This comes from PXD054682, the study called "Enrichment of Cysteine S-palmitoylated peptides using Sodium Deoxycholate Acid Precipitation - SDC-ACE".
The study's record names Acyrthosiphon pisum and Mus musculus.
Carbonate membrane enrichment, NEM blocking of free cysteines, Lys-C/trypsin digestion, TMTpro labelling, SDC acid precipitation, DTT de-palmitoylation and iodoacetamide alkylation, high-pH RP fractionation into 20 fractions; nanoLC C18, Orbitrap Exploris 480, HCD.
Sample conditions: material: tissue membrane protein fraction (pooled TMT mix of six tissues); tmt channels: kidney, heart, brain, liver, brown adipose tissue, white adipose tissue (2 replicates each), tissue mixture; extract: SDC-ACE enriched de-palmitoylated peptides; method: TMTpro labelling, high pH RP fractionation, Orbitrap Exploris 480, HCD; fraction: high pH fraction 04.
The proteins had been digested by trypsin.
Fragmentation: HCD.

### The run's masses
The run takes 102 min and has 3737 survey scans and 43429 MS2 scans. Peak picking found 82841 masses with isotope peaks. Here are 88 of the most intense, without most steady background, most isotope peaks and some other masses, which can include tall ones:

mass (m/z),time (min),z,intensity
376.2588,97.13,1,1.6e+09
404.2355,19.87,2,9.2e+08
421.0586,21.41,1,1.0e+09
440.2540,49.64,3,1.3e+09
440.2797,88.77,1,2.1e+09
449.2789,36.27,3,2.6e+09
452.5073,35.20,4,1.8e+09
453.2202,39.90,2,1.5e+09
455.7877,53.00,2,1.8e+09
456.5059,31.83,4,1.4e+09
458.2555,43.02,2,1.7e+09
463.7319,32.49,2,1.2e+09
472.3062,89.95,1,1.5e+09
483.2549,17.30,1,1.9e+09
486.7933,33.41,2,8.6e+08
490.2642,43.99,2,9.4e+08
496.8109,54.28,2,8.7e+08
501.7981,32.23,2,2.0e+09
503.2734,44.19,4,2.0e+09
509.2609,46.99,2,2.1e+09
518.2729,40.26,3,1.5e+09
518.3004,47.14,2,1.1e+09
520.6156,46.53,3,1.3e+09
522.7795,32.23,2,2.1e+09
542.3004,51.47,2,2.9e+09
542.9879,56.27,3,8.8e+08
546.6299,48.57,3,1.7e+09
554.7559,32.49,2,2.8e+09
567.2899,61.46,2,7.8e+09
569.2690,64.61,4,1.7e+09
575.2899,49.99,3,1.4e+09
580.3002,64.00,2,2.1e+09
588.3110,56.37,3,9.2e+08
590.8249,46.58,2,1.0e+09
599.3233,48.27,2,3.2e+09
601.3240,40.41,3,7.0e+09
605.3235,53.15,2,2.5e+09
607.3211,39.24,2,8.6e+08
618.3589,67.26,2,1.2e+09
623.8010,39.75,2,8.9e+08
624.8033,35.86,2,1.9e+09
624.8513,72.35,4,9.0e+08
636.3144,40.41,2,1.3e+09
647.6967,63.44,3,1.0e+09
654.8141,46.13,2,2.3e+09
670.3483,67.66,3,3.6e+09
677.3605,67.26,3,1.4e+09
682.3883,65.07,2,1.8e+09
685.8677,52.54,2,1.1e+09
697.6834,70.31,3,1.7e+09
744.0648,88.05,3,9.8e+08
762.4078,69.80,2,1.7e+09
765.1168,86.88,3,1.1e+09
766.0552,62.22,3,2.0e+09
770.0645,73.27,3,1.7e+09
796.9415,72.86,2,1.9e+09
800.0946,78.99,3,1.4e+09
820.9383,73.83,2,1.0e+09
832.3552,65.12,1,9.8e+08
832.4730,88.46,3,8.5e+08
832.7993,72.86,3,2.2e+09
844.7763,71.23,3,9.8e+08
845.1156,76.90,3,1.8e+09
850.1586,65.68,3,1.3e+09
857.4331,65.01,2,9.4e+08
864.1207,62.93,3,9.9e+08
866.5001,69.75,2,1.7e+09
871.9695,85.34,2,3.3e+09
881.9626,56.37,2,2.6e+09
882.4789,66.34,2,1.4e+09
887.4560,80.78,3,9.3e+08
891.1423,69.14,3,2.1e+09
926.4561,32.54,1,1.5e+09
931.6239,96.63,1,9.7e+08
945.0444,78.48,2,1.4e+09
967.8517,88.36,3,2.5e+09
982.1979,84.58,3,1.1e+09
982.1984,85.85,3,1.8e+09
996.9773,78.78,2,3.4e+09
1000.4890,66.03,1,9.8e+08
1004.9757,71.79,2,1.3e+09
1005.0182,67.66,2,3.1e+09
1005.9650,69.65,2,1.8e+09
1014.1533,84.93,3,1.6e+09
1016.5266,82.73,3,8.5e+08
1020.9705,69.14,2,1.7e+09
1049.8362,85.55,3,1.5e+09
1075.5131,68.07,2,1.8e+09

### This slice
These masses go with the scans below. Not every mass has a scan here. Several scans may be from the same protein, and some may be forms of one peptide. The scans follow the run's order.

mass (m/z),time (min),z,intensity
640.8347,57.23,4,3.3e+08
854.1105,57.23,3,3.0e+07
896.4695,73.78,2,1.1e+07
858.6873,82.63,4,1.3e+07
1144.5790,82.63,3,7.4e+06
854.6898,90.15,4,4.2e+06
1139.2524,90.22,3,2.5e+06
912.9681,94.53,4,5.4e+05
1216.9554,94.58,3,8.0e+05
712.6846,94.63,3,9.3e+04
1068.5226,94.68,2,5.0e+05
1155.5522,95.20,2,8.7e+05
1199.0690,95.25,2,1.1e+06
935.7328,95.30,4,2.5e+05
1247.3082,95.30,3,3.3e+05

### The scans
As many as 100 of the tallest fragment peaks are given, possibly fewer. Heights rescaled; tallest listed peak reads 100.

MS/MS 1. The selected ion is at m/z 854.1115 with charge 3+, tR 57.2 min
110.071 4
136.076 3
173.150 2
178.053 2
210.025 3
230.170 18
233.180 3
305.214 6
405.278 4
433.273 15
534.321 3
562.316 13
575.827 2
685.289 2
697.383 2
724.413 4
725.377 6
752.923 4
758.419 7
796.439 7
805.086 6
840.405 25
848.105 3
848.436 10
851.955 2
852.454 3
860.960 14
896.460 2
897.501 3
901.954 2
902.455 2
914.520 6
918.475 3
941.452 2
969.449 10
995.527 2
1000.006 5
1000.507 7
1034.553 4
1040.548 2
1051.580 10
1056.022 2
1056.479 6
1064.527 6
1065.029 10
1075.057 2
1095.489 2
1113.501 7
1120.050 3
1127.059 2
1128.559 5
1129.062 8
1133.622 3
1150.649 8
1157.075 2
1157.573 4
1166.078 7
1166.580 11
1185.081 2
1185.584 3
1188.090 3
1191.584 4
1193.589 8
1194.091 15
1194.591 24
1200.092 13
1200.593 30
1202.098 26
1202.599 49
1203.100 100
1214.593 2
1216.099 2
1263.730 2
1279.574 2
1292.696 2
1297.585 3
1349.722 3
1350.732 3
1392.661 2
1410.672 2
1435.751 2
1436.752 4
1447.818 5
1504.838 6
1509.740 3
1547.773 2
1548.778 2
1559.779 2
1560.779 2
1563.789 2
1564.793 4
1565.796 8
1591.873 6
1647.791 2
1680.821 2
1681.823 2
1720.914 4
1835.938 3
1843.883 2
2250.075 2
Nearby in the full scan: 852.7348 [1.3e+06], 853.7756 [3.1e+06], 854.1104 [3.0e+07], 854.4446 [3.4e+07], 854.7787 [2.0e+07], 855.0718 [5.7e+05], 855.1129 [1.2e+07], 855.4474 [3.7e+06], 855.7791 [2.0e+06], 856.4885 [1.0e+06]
Proposed peptide: [+304.2071]-QEYDESGPSIVHRK[+304.2071]C[+57.0215]F (99%)
Assigned peaks:
758.419,y3
914.520,y4
1051.580,y5
1150.649,y6
575.827,y6(2+)
1263.730,y7
1447.818,y9
724.413,y9(2+)
1504.838,y10
752.923,y10(2+)
1591.873,y11
796.439,y11(2+)
1720.914,y12
860.960,y12(2+)
1835.938,y13
918.475,y13(2+)
1000.006,y14(2+)
1064.527,y15(2+)
433.273,b1
562.316,b2
725.377,b3
840.405,b4
969.449,b5
1056.479,b6
1113.501,b7
1297.585,b9
1410.672,b10
1509.740,b11
901.954,b13(2+)
897.501,y4-NH3
1034.553,y5-NH3
1133.622,y6-NH3
851.955,y12-H2O(2+)
852.454,y12-NH3(2+)
1056.022,y15-NH3(2+)
1095.489,b7-H2O
1279.574,b9-H2O
1392.661,b10-H2O
405.278,a1
534.321,a2
697.383,a3
941.452,a5
848.105,parent-H2O(3+)
848.436,parent-NH3(3+)
110.071,Imm-H
136.076,Imm-Y
305.214,tag ion
902.455,b13(2+) iso1
1000.507,y14(2+) iso1
1065.029,y15(2+) iso1

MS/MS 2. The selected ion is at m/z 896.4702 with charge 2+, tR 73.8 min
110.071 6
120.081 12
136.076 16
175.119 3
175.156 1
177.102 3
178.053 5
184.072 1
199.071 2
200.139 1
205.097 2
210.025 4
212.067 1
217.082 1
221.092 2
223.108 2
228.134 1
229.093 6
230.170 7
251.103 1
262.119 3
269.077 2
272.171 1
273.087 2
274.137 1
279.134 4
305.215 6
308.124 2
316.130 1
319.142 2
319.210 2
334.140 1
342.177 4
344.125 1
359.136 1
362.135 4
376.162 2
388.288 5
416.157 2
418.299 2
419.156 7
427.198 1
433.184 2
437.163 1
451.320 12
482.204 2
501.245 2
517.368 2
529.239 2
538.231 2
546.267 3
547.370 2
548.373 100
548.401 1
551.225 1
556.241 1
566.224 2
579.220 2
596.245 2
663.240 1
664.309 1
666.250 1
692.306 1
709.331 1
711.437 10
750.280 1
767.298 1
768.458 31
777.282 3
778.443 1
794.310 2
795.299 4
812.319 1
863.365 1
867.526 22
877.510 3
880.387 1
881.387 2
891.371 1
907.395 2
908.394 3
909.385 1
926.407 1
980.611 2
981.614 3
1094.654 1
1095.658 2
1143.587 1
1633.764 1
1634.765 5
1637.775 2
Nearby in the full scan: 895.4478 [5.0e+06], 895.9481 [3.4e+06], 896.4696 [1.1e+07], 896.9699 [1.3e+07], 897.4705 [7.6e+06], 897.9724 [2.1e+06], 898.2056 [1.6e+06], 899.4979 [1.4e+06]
Proposed peptide: ESYGFNNIVGYPK[+304.2071] (99%)
Assigned peaks:
451.320,y1
548.373,y2
711.437,y3
768.458,y4
867.526,y5
980.611,y6
1094.654,y7
217.082,b2
437.163,b4
812.319,b7
199.071,b2-H2O
362.135,b3-H2O
419.156,b4-H2O
566.224,b5-H2O
794.310,b7-H2O
795.299,b7-NH3
907.395,b8-H2O
177.102,internal GF-CO
200.139,internal NI-CO
205.097,internal GF
221.092,internal YG
223.108,internal SY-CO
228.134,internal NI
229.093,internal NN
251.103,internal SY
262.119,internal FN
308.124,internal SYG
319.142,internal GFN
342.177,internal NNI
376.162,internal FNN
433.184,internal GFNN
482.204,internal YGFN
120.081,Imm-F
136.076,Imm-Y
305.215,tag ion
981.614,y6 iso1
1095.658,y7 iso1

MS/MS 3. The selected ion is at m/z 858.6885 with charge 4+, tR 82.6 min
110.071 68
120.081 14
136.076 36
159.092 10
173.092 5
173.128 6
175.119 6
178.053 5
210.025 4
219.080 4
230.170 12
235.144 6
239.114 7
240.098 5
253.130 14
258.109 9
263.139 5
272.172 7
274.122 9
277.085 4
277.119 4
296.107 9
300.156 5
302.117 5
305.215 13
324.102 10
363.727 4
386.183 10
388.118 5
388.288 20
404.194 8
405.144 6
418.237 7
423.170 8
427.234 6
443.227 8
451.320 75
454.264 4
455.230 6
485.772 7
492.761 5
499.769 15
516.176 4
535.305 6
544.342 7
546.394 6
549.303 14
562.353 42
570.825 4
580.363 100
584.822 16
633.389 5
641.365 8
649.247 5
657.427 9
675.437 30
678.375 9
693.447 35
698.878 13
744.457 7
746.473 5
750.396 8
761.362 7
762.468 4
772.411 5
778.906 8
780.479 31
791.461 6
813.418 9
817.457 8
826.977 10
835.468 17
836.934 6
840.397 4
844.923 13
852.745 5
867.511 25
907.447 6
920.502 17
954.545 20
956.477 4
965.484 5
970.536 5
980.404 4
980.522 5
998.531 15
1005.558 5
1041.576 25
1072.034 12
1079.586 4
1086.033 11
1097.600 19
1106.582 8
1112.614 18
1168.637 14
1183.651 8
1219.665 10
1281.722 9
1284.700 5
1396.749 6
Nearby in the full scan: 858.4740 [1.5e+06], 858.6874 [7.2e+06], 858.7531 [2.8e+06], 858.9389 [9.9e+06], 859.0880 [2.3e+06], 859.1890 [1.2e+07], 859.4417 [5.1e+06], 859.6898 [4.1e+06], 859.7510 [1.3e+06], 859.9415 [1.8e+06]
Proposed peptide: EK[+304.2071]LC[+57.0215]YVALDFEQEM[+15.9949]ATAASSSSLEK[+304.2071] (95%)
Assigned peaks:
451.320,y1
580.363,y2
693.447,y3
780.479,y4
867.511,y5
954.545,y6
1041.576,y7
1112.614,y8
1183.651,y9
1284.700,y10
678.375,y11(2+)
562.353,b2
675.437,b3
835.468,b4
418.237,b4(2+)
998.531,b5
499.769,b5(2+)
1097.600,b6
549.303,b6(2+)
1168.637,b7
584.822,b7(2+)
1281.722,b8
641.365,b8(2+)
1396.749,b9
698.878,b9(2+)
772.411,b10(2+)
836.934,b11(2+)
965.484,b13(2+)
762.468,y4-H2O
544.342,b2-H2O
657.427,b3-H2O
817.457,b4-H2O
980.522,b5-H2O
1079.586,b6-H2O
956.477,b13-H2O(2+)
970.536,a5
173.092,internal AT
219.080,internal M[+15.9949]A
235.144,internal YV-CO
240.098,internal EQ-H2O
258.109,internal EQ
263.139,internal YV
274.122,internal LC[+57.0215]
277.085,internal EM[+15.9949]
277.119,internal FE
296.107,internal C[+57.0215]Y-CO
300.156,internal ALD
324.102,internal C[+57.0215]Y
405.144,internal QEM[+15.9949]
423.170,internal C[+57.0215]YV
546.394,internal K[+304.2071]L
120.081,Imm-F
136.076,Imm-Y
305.215,tag ion

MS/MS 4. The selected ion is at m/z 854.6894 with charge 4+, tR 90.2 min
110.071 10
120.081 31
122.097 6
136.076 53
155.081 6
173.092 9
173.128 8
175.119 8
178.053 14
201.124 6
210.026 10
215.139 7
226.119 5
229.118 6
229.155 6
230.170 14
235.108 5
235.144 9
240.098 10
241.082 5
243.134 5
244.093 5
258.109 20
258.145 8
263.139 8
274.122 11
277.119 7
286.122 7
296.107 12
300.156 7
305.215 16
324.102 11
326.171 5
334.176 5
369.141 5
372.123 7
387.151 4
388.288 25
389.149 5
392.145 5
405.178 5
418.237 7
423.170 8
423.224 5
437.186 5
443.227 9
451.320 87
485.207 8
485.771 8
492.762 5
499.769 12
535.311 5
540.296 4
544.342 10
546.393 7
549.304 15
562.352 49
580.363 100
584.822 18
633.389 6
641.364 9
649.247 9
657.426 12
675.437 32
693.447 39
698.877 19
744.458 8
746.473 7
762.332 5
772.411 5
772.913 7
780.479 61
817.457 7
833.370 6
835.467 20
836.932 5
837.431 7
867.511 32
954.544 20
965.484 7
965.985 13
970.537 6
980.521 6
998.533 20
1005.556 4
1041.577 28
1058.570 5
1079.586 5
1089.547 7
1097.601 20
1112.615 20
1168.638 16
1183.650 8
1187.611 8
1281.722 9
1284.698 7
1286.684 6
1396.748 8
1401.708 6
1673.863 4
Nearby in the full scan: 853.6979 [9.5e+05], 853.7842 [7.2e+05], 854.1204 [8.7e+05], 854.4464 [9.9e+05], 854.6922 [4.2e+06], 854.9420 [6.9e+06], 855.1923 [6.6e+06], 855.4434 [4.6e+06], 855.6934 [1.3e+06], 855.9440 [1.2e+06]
Compared with scan 3, this peptide measures about 16.00 Da lighter. The peaks in common include scan 3's y3, y4, y5, y6, y7, y8, y9 and y10.
Proposed peptide: EK[+304.2071]LC[+57.0215]YVALDFEQEMATAASSSSLEK[+304.2071] (98%)
Assigned peaks:
451.320,y1
580.363,y2
693.447,y3
780.479,y4
867.511,y5
954.544,y6
1041.577,y7
1112.615,y8
1183.650,y9
1284.698,y10
562.352,b2
675.437,b3
835.467,b4
418.237,b4(2+)
998.533,b5
499.769,b5(2+)
1097.601,b6
549.304,b6(2+)
1168.638,b7
584.822,b7(2+)
1281.722,b8
641.364,b8(2+)
1396.748,b9
698.877,b9(2+)
772.411,b10(2+)
836.932,b11(2+)
965.484,b13(2+)
544.342,b2-H2O
657.426,b3-H2O
817.457,b4-H2O
980.521,b5-H2O
1079.586,b6-H2O
540.296,b6-H2O(2+)
970.537,a5
155.081,internal AT-H2O
173.092,internal AT
173.128,internal SL-CO
201.124,internal SL
215.139,internal LE-CO
229.118,internal LD
235.144,internal YV-CO
240.098,internal EQ-H2O
243.134,internal LE
258.109,internal EQ
263.139,internal YV
274.122,internal LC[+57.0215]
277.119,internal FE
296.107,internal C[+57.0215]Y-CO
300.156,internal ALD
324.102,internal C[+57.0215]Y
334.176,internal YVA
369.141,internal EQE-H2O
387.151,internal EQE
389.149,internal QEM
392.145,internal DFE
405.178,internal FEQ
423.170,internal C[+57.0215]YV
437.186,internal LC[+57.0215]Y
546.393,internal K[+304.2071]L
120.081,Imm-F
136.076,Imm-Y
305.215,tag ion
772.913,b10(2+) iso1
837.431,b11(2+) iso1
965.985,b13(2+) iso1

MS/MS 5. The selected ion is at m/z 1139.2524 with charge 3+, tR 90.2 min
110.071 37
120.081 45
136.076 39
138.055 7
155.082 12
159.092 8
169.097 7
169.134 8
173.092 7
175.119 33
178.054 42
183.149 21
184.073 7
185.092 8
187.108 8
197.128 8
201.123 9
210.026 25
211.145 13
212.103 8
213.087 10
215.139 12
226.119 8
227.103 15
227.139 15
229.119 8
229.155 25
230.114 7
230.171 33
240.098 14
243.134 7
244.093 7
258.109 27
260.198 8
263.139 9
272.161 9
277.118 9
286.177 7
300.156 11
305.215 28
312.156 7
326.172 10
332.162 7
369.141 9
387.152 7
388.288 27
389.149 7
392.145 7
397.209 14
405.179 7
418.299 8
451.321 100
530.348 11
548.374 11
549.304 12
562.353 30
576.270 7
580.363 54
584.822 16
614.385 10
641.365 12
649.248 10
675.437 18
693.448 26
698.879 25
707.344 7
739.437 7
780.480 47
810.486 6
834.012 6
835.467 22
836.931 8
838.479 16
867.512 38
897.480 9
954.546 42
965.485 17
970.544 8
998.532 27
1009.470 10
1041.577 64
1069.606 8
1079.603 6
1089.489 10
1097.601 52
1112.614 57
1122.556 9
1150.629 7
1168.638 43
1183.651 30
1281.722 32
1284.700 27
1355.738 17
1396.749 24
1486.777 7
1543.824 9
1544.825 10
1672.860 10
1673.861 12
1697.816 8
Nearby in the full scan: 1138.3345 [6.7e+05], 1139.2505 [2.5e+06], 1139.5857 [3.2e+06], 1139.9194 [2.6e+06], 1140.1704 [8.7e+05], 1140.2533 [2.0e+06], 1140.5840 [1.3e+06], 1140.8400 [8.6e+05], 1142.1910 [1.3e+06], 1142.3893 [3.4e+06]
The same neutral mass as scan 4, at another charge and at about the same time. Shared peaks include that scan's y3, y4, y5, y6, y7, y8, y9 and y10.
Proposed peptide: EK[+304.2071]LC[+57.0215]YVALDFEQEMATAASSSSLEK[+304.2071] (90%); alternatively K[+304.2071]ELC[+57.0215]YVALDFEQEMATAASSSSLEK[+304.2071] (5%)
Assigned peaks for the first candidate:
451.321,y1
580.363,y2
693.448,y3
780.480,y4
867.512,y5
954.546,y6
1041.577,y7
1112.614,y8
1183.651,y9
1284.700,y10
1355.738,y11
1486.777,y12
562.353,b2
675.437,b3
835.467,b4
998.532,b5
1097.601,b6
549.304,b6(2+)
1168.638,b7
584.822,b7(2+)
1281.722,b8
641.365,b8(2+)
1396.749,b9
698.879,b9(2+)
1543.824,b10
1672.860,b11
836.931,b11(2+)
965.485,b13(2+)
1150.629,b7-H2O
970.544,a5
1069.606,a6
155.082,internal AT-H2O
173.092,internal AT
201.123,internal SL
212.103,internal AAS-H2O
215.139,internal LE-CO
229.119,internal LD
230.114,internal AAS
240.098,internal EQ-H2O
243.134,internal LE
258.109,internal EQ
263.139,internal YV
277.118,internal FE
300.156,internal ALD
369.141,internal EQE-H2O
387.152,internal EQE
389.149,internal QEM
392.145,internal DFE
405.179,internal FEQ
120.081,Imm-F
136.076,Imm-Y
305.215,tag ion
1544.825,b10 iso1
1673.861,b11 iso1

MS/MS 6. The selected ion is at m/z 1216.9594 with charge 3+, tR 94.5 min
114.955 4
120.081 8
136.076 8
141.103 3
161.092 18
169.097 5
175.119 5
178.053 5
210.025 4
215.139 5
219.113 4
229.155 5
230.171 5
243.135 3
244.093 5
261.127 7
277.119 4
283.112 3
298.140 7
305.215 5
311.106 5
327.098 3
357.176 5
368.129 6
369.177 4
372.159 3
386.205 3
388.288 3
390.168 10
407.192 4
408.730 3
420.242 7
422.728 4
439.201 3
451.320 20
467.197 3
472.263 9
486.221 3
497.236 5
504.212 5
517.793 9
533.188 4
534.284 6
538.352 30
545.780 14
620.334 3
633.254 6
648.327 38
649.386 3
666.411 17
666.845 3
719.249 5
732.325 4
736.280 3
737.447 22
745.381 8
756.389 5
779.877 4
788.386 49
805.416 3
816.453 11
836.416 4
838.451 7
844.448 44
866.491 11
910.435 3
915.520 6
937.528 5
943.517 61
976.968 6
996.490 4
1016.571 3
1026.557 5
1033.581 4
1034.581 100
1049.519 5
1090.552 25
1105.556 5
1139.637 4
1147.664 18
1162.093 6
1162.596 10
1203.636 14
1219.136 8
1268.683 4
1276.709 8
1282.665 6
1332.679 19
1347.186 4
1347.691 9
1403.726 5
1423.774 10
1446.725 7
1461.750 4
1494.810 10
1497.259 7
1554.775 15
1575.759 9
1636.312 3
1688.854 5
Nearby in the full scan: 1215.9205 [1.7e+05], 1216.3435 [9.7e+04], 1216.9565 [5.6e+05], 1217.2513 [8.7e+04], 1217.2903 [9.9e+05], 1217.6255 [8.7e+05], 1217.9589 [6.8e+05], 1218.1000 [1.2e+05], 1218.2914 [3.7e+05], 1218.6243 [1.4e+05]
Proposed peptide: [+304.2071]-DNNPVVM[+15.9949]LENELM[+15.9949]YGVAFELPAEAQSK[+304.2071] (99%)
Assigned peaks:
451.320,y1
538.352,y2
666.411,y3
737.447,y4
866.491,y5
937.528,y6
1034.581,y7
517.793,y7(2+)
1147.664,y8
1276.709,y9
1423.774,y10
1494.810,y11
420.242,b1
534.284,b2
648.327,b3
745.381,b4
844.448,b5
943.517,b6
1090.552,b7
1203.636,b8
1332.679,b9
1446.725,b10
1575.759,b11
1688.854,b12
649.386,y3-NH3
1016.571,y7-H2O
1026.557,b7-CH4SO
1139.637,b8-CH4SO
1268.683,b9-CH4SO
620.334,a3
816.453,a5
915.520,a6
141.103,internal PA-CO
169.097,internal PA
215.139,internal LE-CO
219.113,internal AF
243.135,internal LE
244.093,internal EN
261.127,internal M[+15.9949]L
277.119,internal FE
283.112,internal M[+15.9949]Y-CO
298.140,internal PAE
311.106,internal M[+15.9949]Y
357.176,internal LEN
368.129,internal M[+15.9949]YG
369.177,internal PAEA
372.159,internal M[+15.9949]LE-H2O
390.168,internal M[+15.9949]LE
467.197,internal M[+15.9949]YGV
486.221,internal LENE
497.236,internal PAEAQ
504.212,internal M[+15.9949]LEN
120.081,Imm-F
136.076,Imm-Y
305.215,tag ion

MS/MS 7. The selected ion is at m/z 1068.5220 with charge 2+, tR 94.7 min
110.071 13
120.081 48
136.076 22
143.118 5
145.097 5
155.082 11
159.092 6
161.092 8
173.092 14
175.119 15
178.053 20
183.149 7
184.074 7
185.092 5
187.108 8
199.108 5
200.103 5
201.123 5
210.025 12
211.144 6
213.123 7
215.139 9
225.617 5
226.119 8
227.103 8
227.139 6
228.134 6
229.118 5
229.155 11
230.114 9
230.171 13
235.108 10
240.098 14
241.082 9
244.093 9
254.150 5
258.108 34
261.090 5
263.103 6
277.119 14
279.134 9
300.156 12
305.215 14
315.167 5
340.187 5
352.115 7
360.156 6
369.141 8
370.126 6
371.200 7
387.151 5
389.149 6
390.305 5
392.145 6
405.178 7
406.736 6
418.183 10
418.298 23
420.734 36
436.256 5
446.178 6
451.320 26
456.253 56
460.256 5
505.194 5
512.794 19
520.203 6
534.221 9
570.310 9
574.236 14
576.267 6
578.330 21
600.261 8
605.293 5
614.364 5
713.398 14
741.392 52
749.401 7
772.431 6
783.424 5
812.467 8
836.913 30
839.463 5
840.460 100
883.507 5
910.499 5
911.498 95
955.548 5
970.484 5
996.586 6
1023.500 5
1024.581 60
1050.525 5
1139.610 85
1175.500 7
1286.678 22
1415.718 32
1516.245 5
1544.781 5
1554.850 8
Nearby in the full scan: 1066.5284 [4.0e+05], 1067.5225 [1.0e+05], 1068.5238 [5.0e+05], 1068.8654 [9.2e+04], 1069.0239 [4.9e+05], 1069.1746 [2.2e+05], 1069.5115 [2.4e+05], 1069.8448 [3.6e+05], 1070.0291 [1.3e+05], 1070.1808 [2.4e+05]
Proposed peptide: [+304.2071]-LC[+57.0215]YVALDFEQEMATAA (99%)
Assigned peaks:
161.092,y2
418.298,b1
578.330,b2
741.392,b3
840.460,b4
911.498,b5
1024.581,b6
1139.610,b7
1286.678,b8
1415.718,b9
315.167,y4-H2O
390.305,a1
713.398,a3
812.467,a4
883.507,a5
996.586,a6
145.097,internal AT-CO
155.082,internal AT-H2O
173.092,internal AT
201.123,internal LD-CO
229.118,internal LD
230.114,internal EQ-CO
235.108,internal DF-CO
240.098,internal EQ-H2O
258.108,internal EQ
261.090,internal EM
263.103,internal DF
277.119,internal FE
300.156,internal ALD
369.141,internal EQE-H2O
387.151,internal EQE
389.149,internal QEM
392.145,internal DFE
405.178,internal FEQ
520.203,internal DFEQ
534.221,internal FEQE
120.081,Imm-F
136.076,Imm-Y
305.215,tag ion

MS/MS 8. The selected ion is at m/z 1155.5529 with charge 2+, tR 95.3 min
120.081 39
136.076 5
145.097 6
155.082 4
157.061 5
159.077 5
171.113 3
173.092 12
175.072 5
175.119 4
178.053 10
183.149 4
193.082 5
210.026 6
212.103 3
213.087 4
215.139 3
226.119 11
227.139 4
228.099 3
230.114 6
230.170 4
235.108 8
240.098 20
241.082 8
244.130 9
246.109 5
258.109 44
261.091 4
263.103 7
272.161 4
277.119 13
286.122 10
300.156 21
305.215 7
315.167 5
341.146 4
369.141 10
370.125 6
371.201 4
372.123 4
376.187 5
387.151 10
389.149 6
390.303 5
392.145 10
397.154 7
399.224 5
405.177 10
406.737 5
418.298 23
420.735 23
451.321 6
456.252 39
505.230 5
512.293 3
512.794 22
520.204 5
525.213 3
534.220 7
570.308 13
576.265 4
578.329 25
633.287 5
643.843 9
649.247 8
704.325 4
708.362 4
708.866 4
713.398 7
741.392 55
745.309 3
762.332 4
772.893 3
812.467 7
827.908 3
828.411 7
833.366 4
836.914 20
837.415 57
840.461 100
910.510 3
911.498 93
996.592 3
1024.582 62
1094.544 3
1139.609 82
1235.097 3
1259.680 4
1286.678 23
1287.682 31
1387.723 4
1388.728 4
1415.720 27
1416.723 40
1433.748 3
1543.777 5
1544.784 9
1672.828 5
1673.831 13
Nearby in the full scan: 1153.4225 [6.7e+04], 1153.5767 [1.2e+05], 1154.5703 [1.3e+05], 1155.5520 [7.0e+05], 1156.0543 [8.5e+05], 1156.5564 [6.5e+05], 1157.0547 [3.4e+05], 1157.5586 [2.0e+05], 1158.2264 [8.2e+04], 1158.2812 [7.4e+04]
Relative to scan 7, the neutral mass is about 174.06 Da heavier. Shared peaks include scan 7's b2, b3, b4, b5, b6, b7, b8 and b9.
Proposed peptide: [+304.2071]-LC[+57.0215]YVALDFEQEMATAASS (99%)
Assigned peaks:
193.082,y2
418.298,b1
578.329,b2
741.392,b3
840.461,b4
911.498,b5
1024.582,b6
1139.609,b7
1286.678,b8
1415.720,b9
1543.777,b10
1672.828,b11
175.072,y2-H2O
246.109,y3-H2O
390.303,a1
713.398,a3
812.467,a4
996.592,a6
1387.723,a9
145.097,internal AT-CO
155.082,internal AT-H2O
159.077,internal AS
171.113,internal VA
173.092,internal AT
212.103,internal AAS-H2O
226.119,internal ATA-H2O
230.114,internal AAS
235.108,internal DF-CO
240.098,internal EQ-H2O
244.130,internal ATA
258.109,internal EQ
261.091,internal EM
263.103,internal DF
277.119,internal FE
300.156,internal ALD
315.167,internal ATAA
369.141,internal EQE-H2O
376.187,internal LDF
387.151,internal EQE
389.149,internal QEM
392.145,internal DFE
399.224,internal VALD
405.177,internal FEQ
505.230,internal LDFE
520.204,internal DFEQ
534.220,internal FEQE
120.081,Imm-F
136.076,Imm-Y
305.215,tag ion
1287.682,b8 iso1
1388.728,a9 iso1
1416.723,b9 iso1
1544.784,b10 iso1

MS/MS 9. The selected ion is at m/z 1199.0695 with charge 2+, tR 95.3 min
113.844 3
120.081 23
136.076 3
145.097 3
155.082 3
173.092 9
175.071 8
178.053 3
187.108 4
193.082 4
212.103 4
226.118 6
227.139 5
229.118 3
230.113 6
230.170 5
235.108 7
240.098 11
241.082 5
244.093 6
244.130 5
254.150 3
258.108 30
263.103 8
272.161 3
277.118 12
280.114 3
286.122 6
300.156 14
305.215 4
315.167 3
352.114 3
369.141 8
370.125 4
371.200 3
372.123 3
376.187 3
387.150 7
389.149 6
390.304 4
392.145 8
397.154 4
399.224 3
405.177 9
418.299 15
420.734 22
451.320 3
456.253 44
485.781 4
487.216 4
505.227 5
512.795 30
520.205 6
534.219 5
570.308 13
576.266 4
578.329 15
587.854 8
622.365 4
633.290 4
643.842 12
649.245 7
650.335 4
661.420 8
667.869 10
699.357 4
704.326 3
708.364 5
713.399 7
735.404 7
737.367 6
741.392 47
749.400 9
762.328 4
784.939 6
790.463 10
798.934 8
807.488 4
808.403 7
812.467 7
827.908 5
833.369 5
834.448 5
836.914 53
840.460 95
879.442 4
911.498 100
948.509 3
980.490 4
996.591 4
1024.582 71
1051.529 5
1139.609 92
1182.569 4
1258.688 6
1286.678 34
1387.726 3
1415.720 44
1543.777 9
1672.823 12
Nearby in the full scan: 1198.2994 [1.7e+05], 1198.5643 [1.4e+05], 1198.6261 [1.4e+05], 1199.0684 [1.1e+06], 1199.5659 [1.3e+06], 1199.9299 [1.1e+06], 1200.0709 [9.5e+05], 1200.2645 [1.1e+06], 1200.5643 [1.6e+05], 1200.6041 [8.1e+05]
Relative to scan 8, the neutral mass is about 87.03 Da heavier. Shared peaks include scan 8's b5, b6, b7, b8, b9, b10, b11 and y2.
Proposed peptide: [+304.2071]-LC[+57.0215]YVALDFEQEMATAASSS (99%)
Assigned peaks:
193.082,y2
280.114,y3
418.299,b1
578.329,b2
741.392,b3
840.460,b4
911.498,b5
1024.582,b6
1139.609,b7
1286.678,b8
1415.720,b9
1543.777,b10
1672.823,b11
175.071,y2-H2O
505.227,y6-H2O
576.266,y7-H2O
390.304,a1
713.399,a3
812.467,a4
996.591,a6
1258.688,a8
1387.726,a9
145.097,internal AT-CO
155.082,internal AT-H2O
173.092,internal AT
212.103,internal AAS-H2O
226.118,internal ATA-H2O
229.118,internal LD
230.113,internal AAS
235.108,internal DF-CO
240.098,internal EQ-H2O
244.130,internal ATA
258.108,internal EQ
263.103,internal DF
277.118,internal FE
300.156,internal ALD
315.167,internal ATAA
369.141,internal EQE-H2O
376.187,internal LDF
387.150,internal EQE
389.149,internal QEM
392.145,internal DFE
399.224,internal VALD
405.177,internal FEQ
520.205,internal DFEQ
534.219,internal FEQE
120.081,Imm-F
136.076,Imm-Y
305.215,tag ion

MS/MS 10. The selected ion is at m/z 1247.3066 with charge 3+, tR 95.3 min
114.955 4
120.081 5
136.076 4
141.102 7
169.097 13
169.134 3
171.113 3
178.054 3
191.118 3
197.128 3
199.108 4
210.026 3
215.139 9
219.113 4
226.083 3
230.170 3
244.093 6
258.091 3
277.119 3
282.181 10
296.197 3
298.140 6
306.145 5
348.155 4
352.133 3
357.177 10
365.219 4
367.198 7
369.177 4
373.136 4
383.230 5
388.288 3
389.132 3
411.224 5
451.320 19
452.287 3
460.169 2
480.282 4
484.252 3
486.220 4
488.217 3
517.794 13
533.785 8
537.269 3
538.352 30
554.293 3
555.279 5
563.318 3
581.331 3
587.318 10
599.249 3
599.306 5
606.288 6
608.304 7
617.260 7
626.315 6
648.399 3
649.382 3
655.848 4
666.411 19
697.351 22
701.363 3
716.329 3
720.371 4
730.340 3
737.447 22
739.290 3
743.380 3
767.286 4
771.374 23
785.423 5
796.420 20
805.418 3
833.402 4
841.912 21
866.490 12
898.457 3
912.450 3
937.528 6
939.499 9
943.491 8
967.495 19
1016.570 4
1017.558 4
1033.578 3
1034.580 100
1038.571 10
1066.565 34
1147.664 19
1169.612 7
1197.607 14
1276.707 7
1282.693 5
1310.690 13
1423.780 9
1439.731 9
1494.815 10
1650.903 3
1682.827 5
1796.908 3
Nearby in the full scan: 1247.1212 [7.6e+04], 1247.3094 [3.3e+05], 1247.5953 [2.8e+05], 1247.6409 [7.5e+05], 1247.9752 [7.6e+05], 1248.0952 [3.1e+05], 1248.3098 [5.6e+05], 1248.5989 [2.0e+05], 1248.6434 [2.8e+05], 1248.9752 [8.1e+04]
Against scan 6, the neutral mass is about 91.04 Da heavier. Recurring here: scan 6's y5, y6, y7, y7(2+), y8, y9, y10 and y11.
Proposed peptide: SAIRDNNPVVMLENELMYGVAFELPAEAQSK[+304.2071] (99%)
Assigned peaks:
451.320,y1
538.352,y2
666.411,y3
737.447,y4
866.490,y5
937.528,y6
1034.580,y7
517.794,y7(2+)
1147.664,y8
1276.707,y9
1423.780,y10
1494.815,y11
1650.903,y13
771.374,b7
967.495,b9
484.252,b9(2+)
1066.565,b10
533.785,b10(2+)
1197.607,b11
599.306,b11(2+)
1310.690,b12
655.848,b12(2+)
1439.731,b13
720.371,b13(2+)
1682.827,b15
841.912,b15(2+)
898.457,b16(2+)
648.399,y3-H2O
649.382,y3-NH3
1016.570,y7-H2O
1017.558,y7-NH3
833.402,b15-NH3(2+)
743.380,a7
939.499,a9
1038.571,a10
1169.612,a11
1282.693,a12
141.102,internal PA-CO
169.097,internal PA
169.134,internal PV-CO
171.113,internal VA
191.118,internal AF-CO
197.128,internal PV
219.113,internal AF
226.083,internal EN-H2O
244.093,internal EN
277.119,internal FE
282.181,internal LPA
296.197,internal PVV
298.140,internal PAE
348.155,internal AFE
352.133,internal MYG
357.177,internal LEN
369.177,internal PAEA
373.136,internal ENE
411.224,internal ELPA
486.220,internal LENE
488.217,internal MLEN
120.081,Imm-F
136.076,Imm-Y

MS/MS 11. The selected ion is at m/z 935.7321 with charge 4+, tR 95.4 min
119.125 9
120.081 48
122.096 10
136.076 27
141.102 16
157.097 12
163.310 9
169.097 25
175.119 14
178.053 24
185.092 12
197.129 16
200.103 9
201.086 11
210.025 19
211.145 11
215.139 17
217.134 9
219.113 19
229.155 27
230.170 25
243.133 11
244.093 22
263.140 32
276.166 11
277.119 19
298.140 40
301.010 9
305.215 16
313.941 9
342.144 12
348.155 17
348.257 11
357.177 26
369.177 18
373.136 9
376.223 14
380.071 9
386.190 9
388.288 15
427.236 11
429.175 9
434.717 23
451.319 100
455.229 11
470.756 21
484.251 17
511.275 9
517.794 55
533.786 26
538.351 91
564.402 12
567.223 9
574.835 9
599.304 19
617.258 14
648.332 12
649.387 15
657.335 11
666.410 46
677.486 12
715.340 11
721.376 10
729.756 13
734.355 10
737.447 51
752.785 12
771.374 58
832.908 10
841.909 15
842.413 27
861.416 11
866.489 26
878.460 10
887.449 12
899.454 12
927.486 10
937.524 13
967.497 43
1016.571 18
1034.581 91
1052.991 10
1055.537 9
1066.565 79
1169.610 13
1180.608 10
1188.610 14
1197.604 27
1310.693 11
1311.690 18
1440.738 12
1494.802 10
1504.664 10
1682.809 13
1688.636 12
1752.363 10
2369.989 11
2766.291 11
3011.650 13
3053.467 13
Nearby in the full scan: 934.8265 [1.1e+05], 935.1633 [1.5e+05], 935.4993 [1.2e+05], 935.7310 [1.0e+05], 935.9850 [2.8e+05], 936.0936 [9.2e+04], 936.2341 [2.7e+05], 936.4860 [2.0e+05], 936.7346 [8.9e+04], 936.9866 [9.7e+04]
Same neutral mass as scan 10, at another charge and at about the same time. Recurring here: that scan's y2, y3, y4, y5, y6, y7, y7(2+) and y11.
Proposed peptide: SAIRDNNPVVMLENELMYGVAFELPAEAQSK[+304.2071] (99%)
Assigned peaks:
451.319,y1
538.351,y2
666.410,y3
737.447,y4
866.489,y5
937.524,y6
1034.581,y7
517.794,y7(2+)
1494.802,y11
657.335,b6
771.374,b7
386.190,b7(2+)
434.717,b8(2+)
967.497,b9
484.251,b9(2+)
1066.565,b10
533.786,b10(2+)
1197.604,b11
599.304,b11(2+)
1310.693,b12
1682.809,b15
841.909,b15(2+)
649.387,y3-NH3
1016.571,y7-H2O
263.140,b5-H2O(2+)
832.908,b15-H2O(2+)
1169.610,a11
141.102,internal PA-CO
157.097,internal GV
169.097,internal PA
197.129,internal PV
200.103,internal AQ
201.086,internal AE
211.145,internal LP
215.139,internal LE-CO
219.113,internal AF
243.133,internal LE
244.093,internal EN
277.119,internal FE
298.140,internal PAE
348.155,internal AFE
357.177,internal LEN
369.177,internal PAEA
373.136,internal ENE
427.236,internal PVVM
120.081,Imm-F
136.076,Imm-Y
305.215,tag ion
842.413,b15(2+) iso1

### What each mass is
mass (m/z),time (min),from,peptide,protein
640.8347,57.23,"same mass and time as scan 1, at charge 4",[+304.2071]-QEYDESGPSIVHRK[+304.2071]C[+57.0215]F,Actg1 (or a close relative)
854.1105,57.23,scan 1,[+304.2071]-QEYDESGPSIVHRK[+304.2071]C[+57.0215]F,Actg1 (or a close relative)
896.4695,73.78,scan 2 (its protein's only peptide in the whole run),ESYGFNNIVGYPK[+304.2071],Dmgdh (rests on one peptide)
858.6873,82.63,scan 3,EK[+304.2071]LC[+57.0215]YVALDFEQEM[+15.9949]ATAASSSSLEK[+304.2071],Actg1 (or a close relative)
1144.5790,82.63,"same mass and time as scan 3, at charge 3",EK[+304.2071]LC[+57.0215]YVALDFEQEM[+15.9949]ATAASSSSLEK[+304.2071],Actg1 (or a close relative)
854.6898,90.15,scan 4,EK[+304.2071]LC[+57.0215]YVALDFEQEMATAASSSSLEK[+304.2071],Actg1 (or a close relative)
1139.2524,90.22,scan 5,EK[+304.2071]LC[+57.0215]YVALDFEQEMATAASSSSLEK[+304.2071],Actg1 (or a close relative)
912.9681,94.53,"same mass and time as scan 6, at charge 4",[+304.2071]-DNNPVVM[+15.9949]LENELM[+15.9949]YGVAFELPAEAQSK[+304.2071],Pdhb
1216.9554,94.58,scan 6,[+304.2071]-DNNPVVM[+15.9949]LENELM[+15.9949]YGVAFELPAEAQSK[+304.2071],Pdhb
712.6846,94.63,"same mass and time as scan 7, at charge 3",[+304.2071]-LC[+57.0215]YVALDFEQEMATAA,Actg1 (or a close relative)
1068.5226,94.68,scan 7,[+304.2071]-LC[+57.0215]YVALDFEQEMATAA,Actg1 (or a close relative)
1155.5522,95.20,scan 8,[+304.2071]-LC[+57.0215]YVALDFEQEMATAASS,Actg1 (or a close relative)
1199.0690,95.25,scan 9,[+304.2071]-LC[+57.0215]YVALDFEQEMATAASSS,Actg1 (or a close relative)
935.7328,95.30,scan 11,SAIRDNNPVVMLENELMYGVAFELPAEAQSK[+304.2071],Pdhb
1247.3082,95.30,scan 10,SAIRDNNPVVMLENELMYGVAFELPAEAQSK[+304.2071],Pdhb

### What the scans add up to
- Scans 1, 3, 4, 5, 7, 8 and 9: 5 peptides of Actin, cytoplasmic 2 (Actg1, P63260). These scans cover residues 214-238 and 360-375 of its 375 residues. Each could also come from a close relative.
- Scans 6, 10 and 11: 2 peptides of Pyruvate dehydrogenase E1 component subunit beta, mitochondrial (Pdhb, Q9D051). These scans cover residues 189-219 of its 359 residues.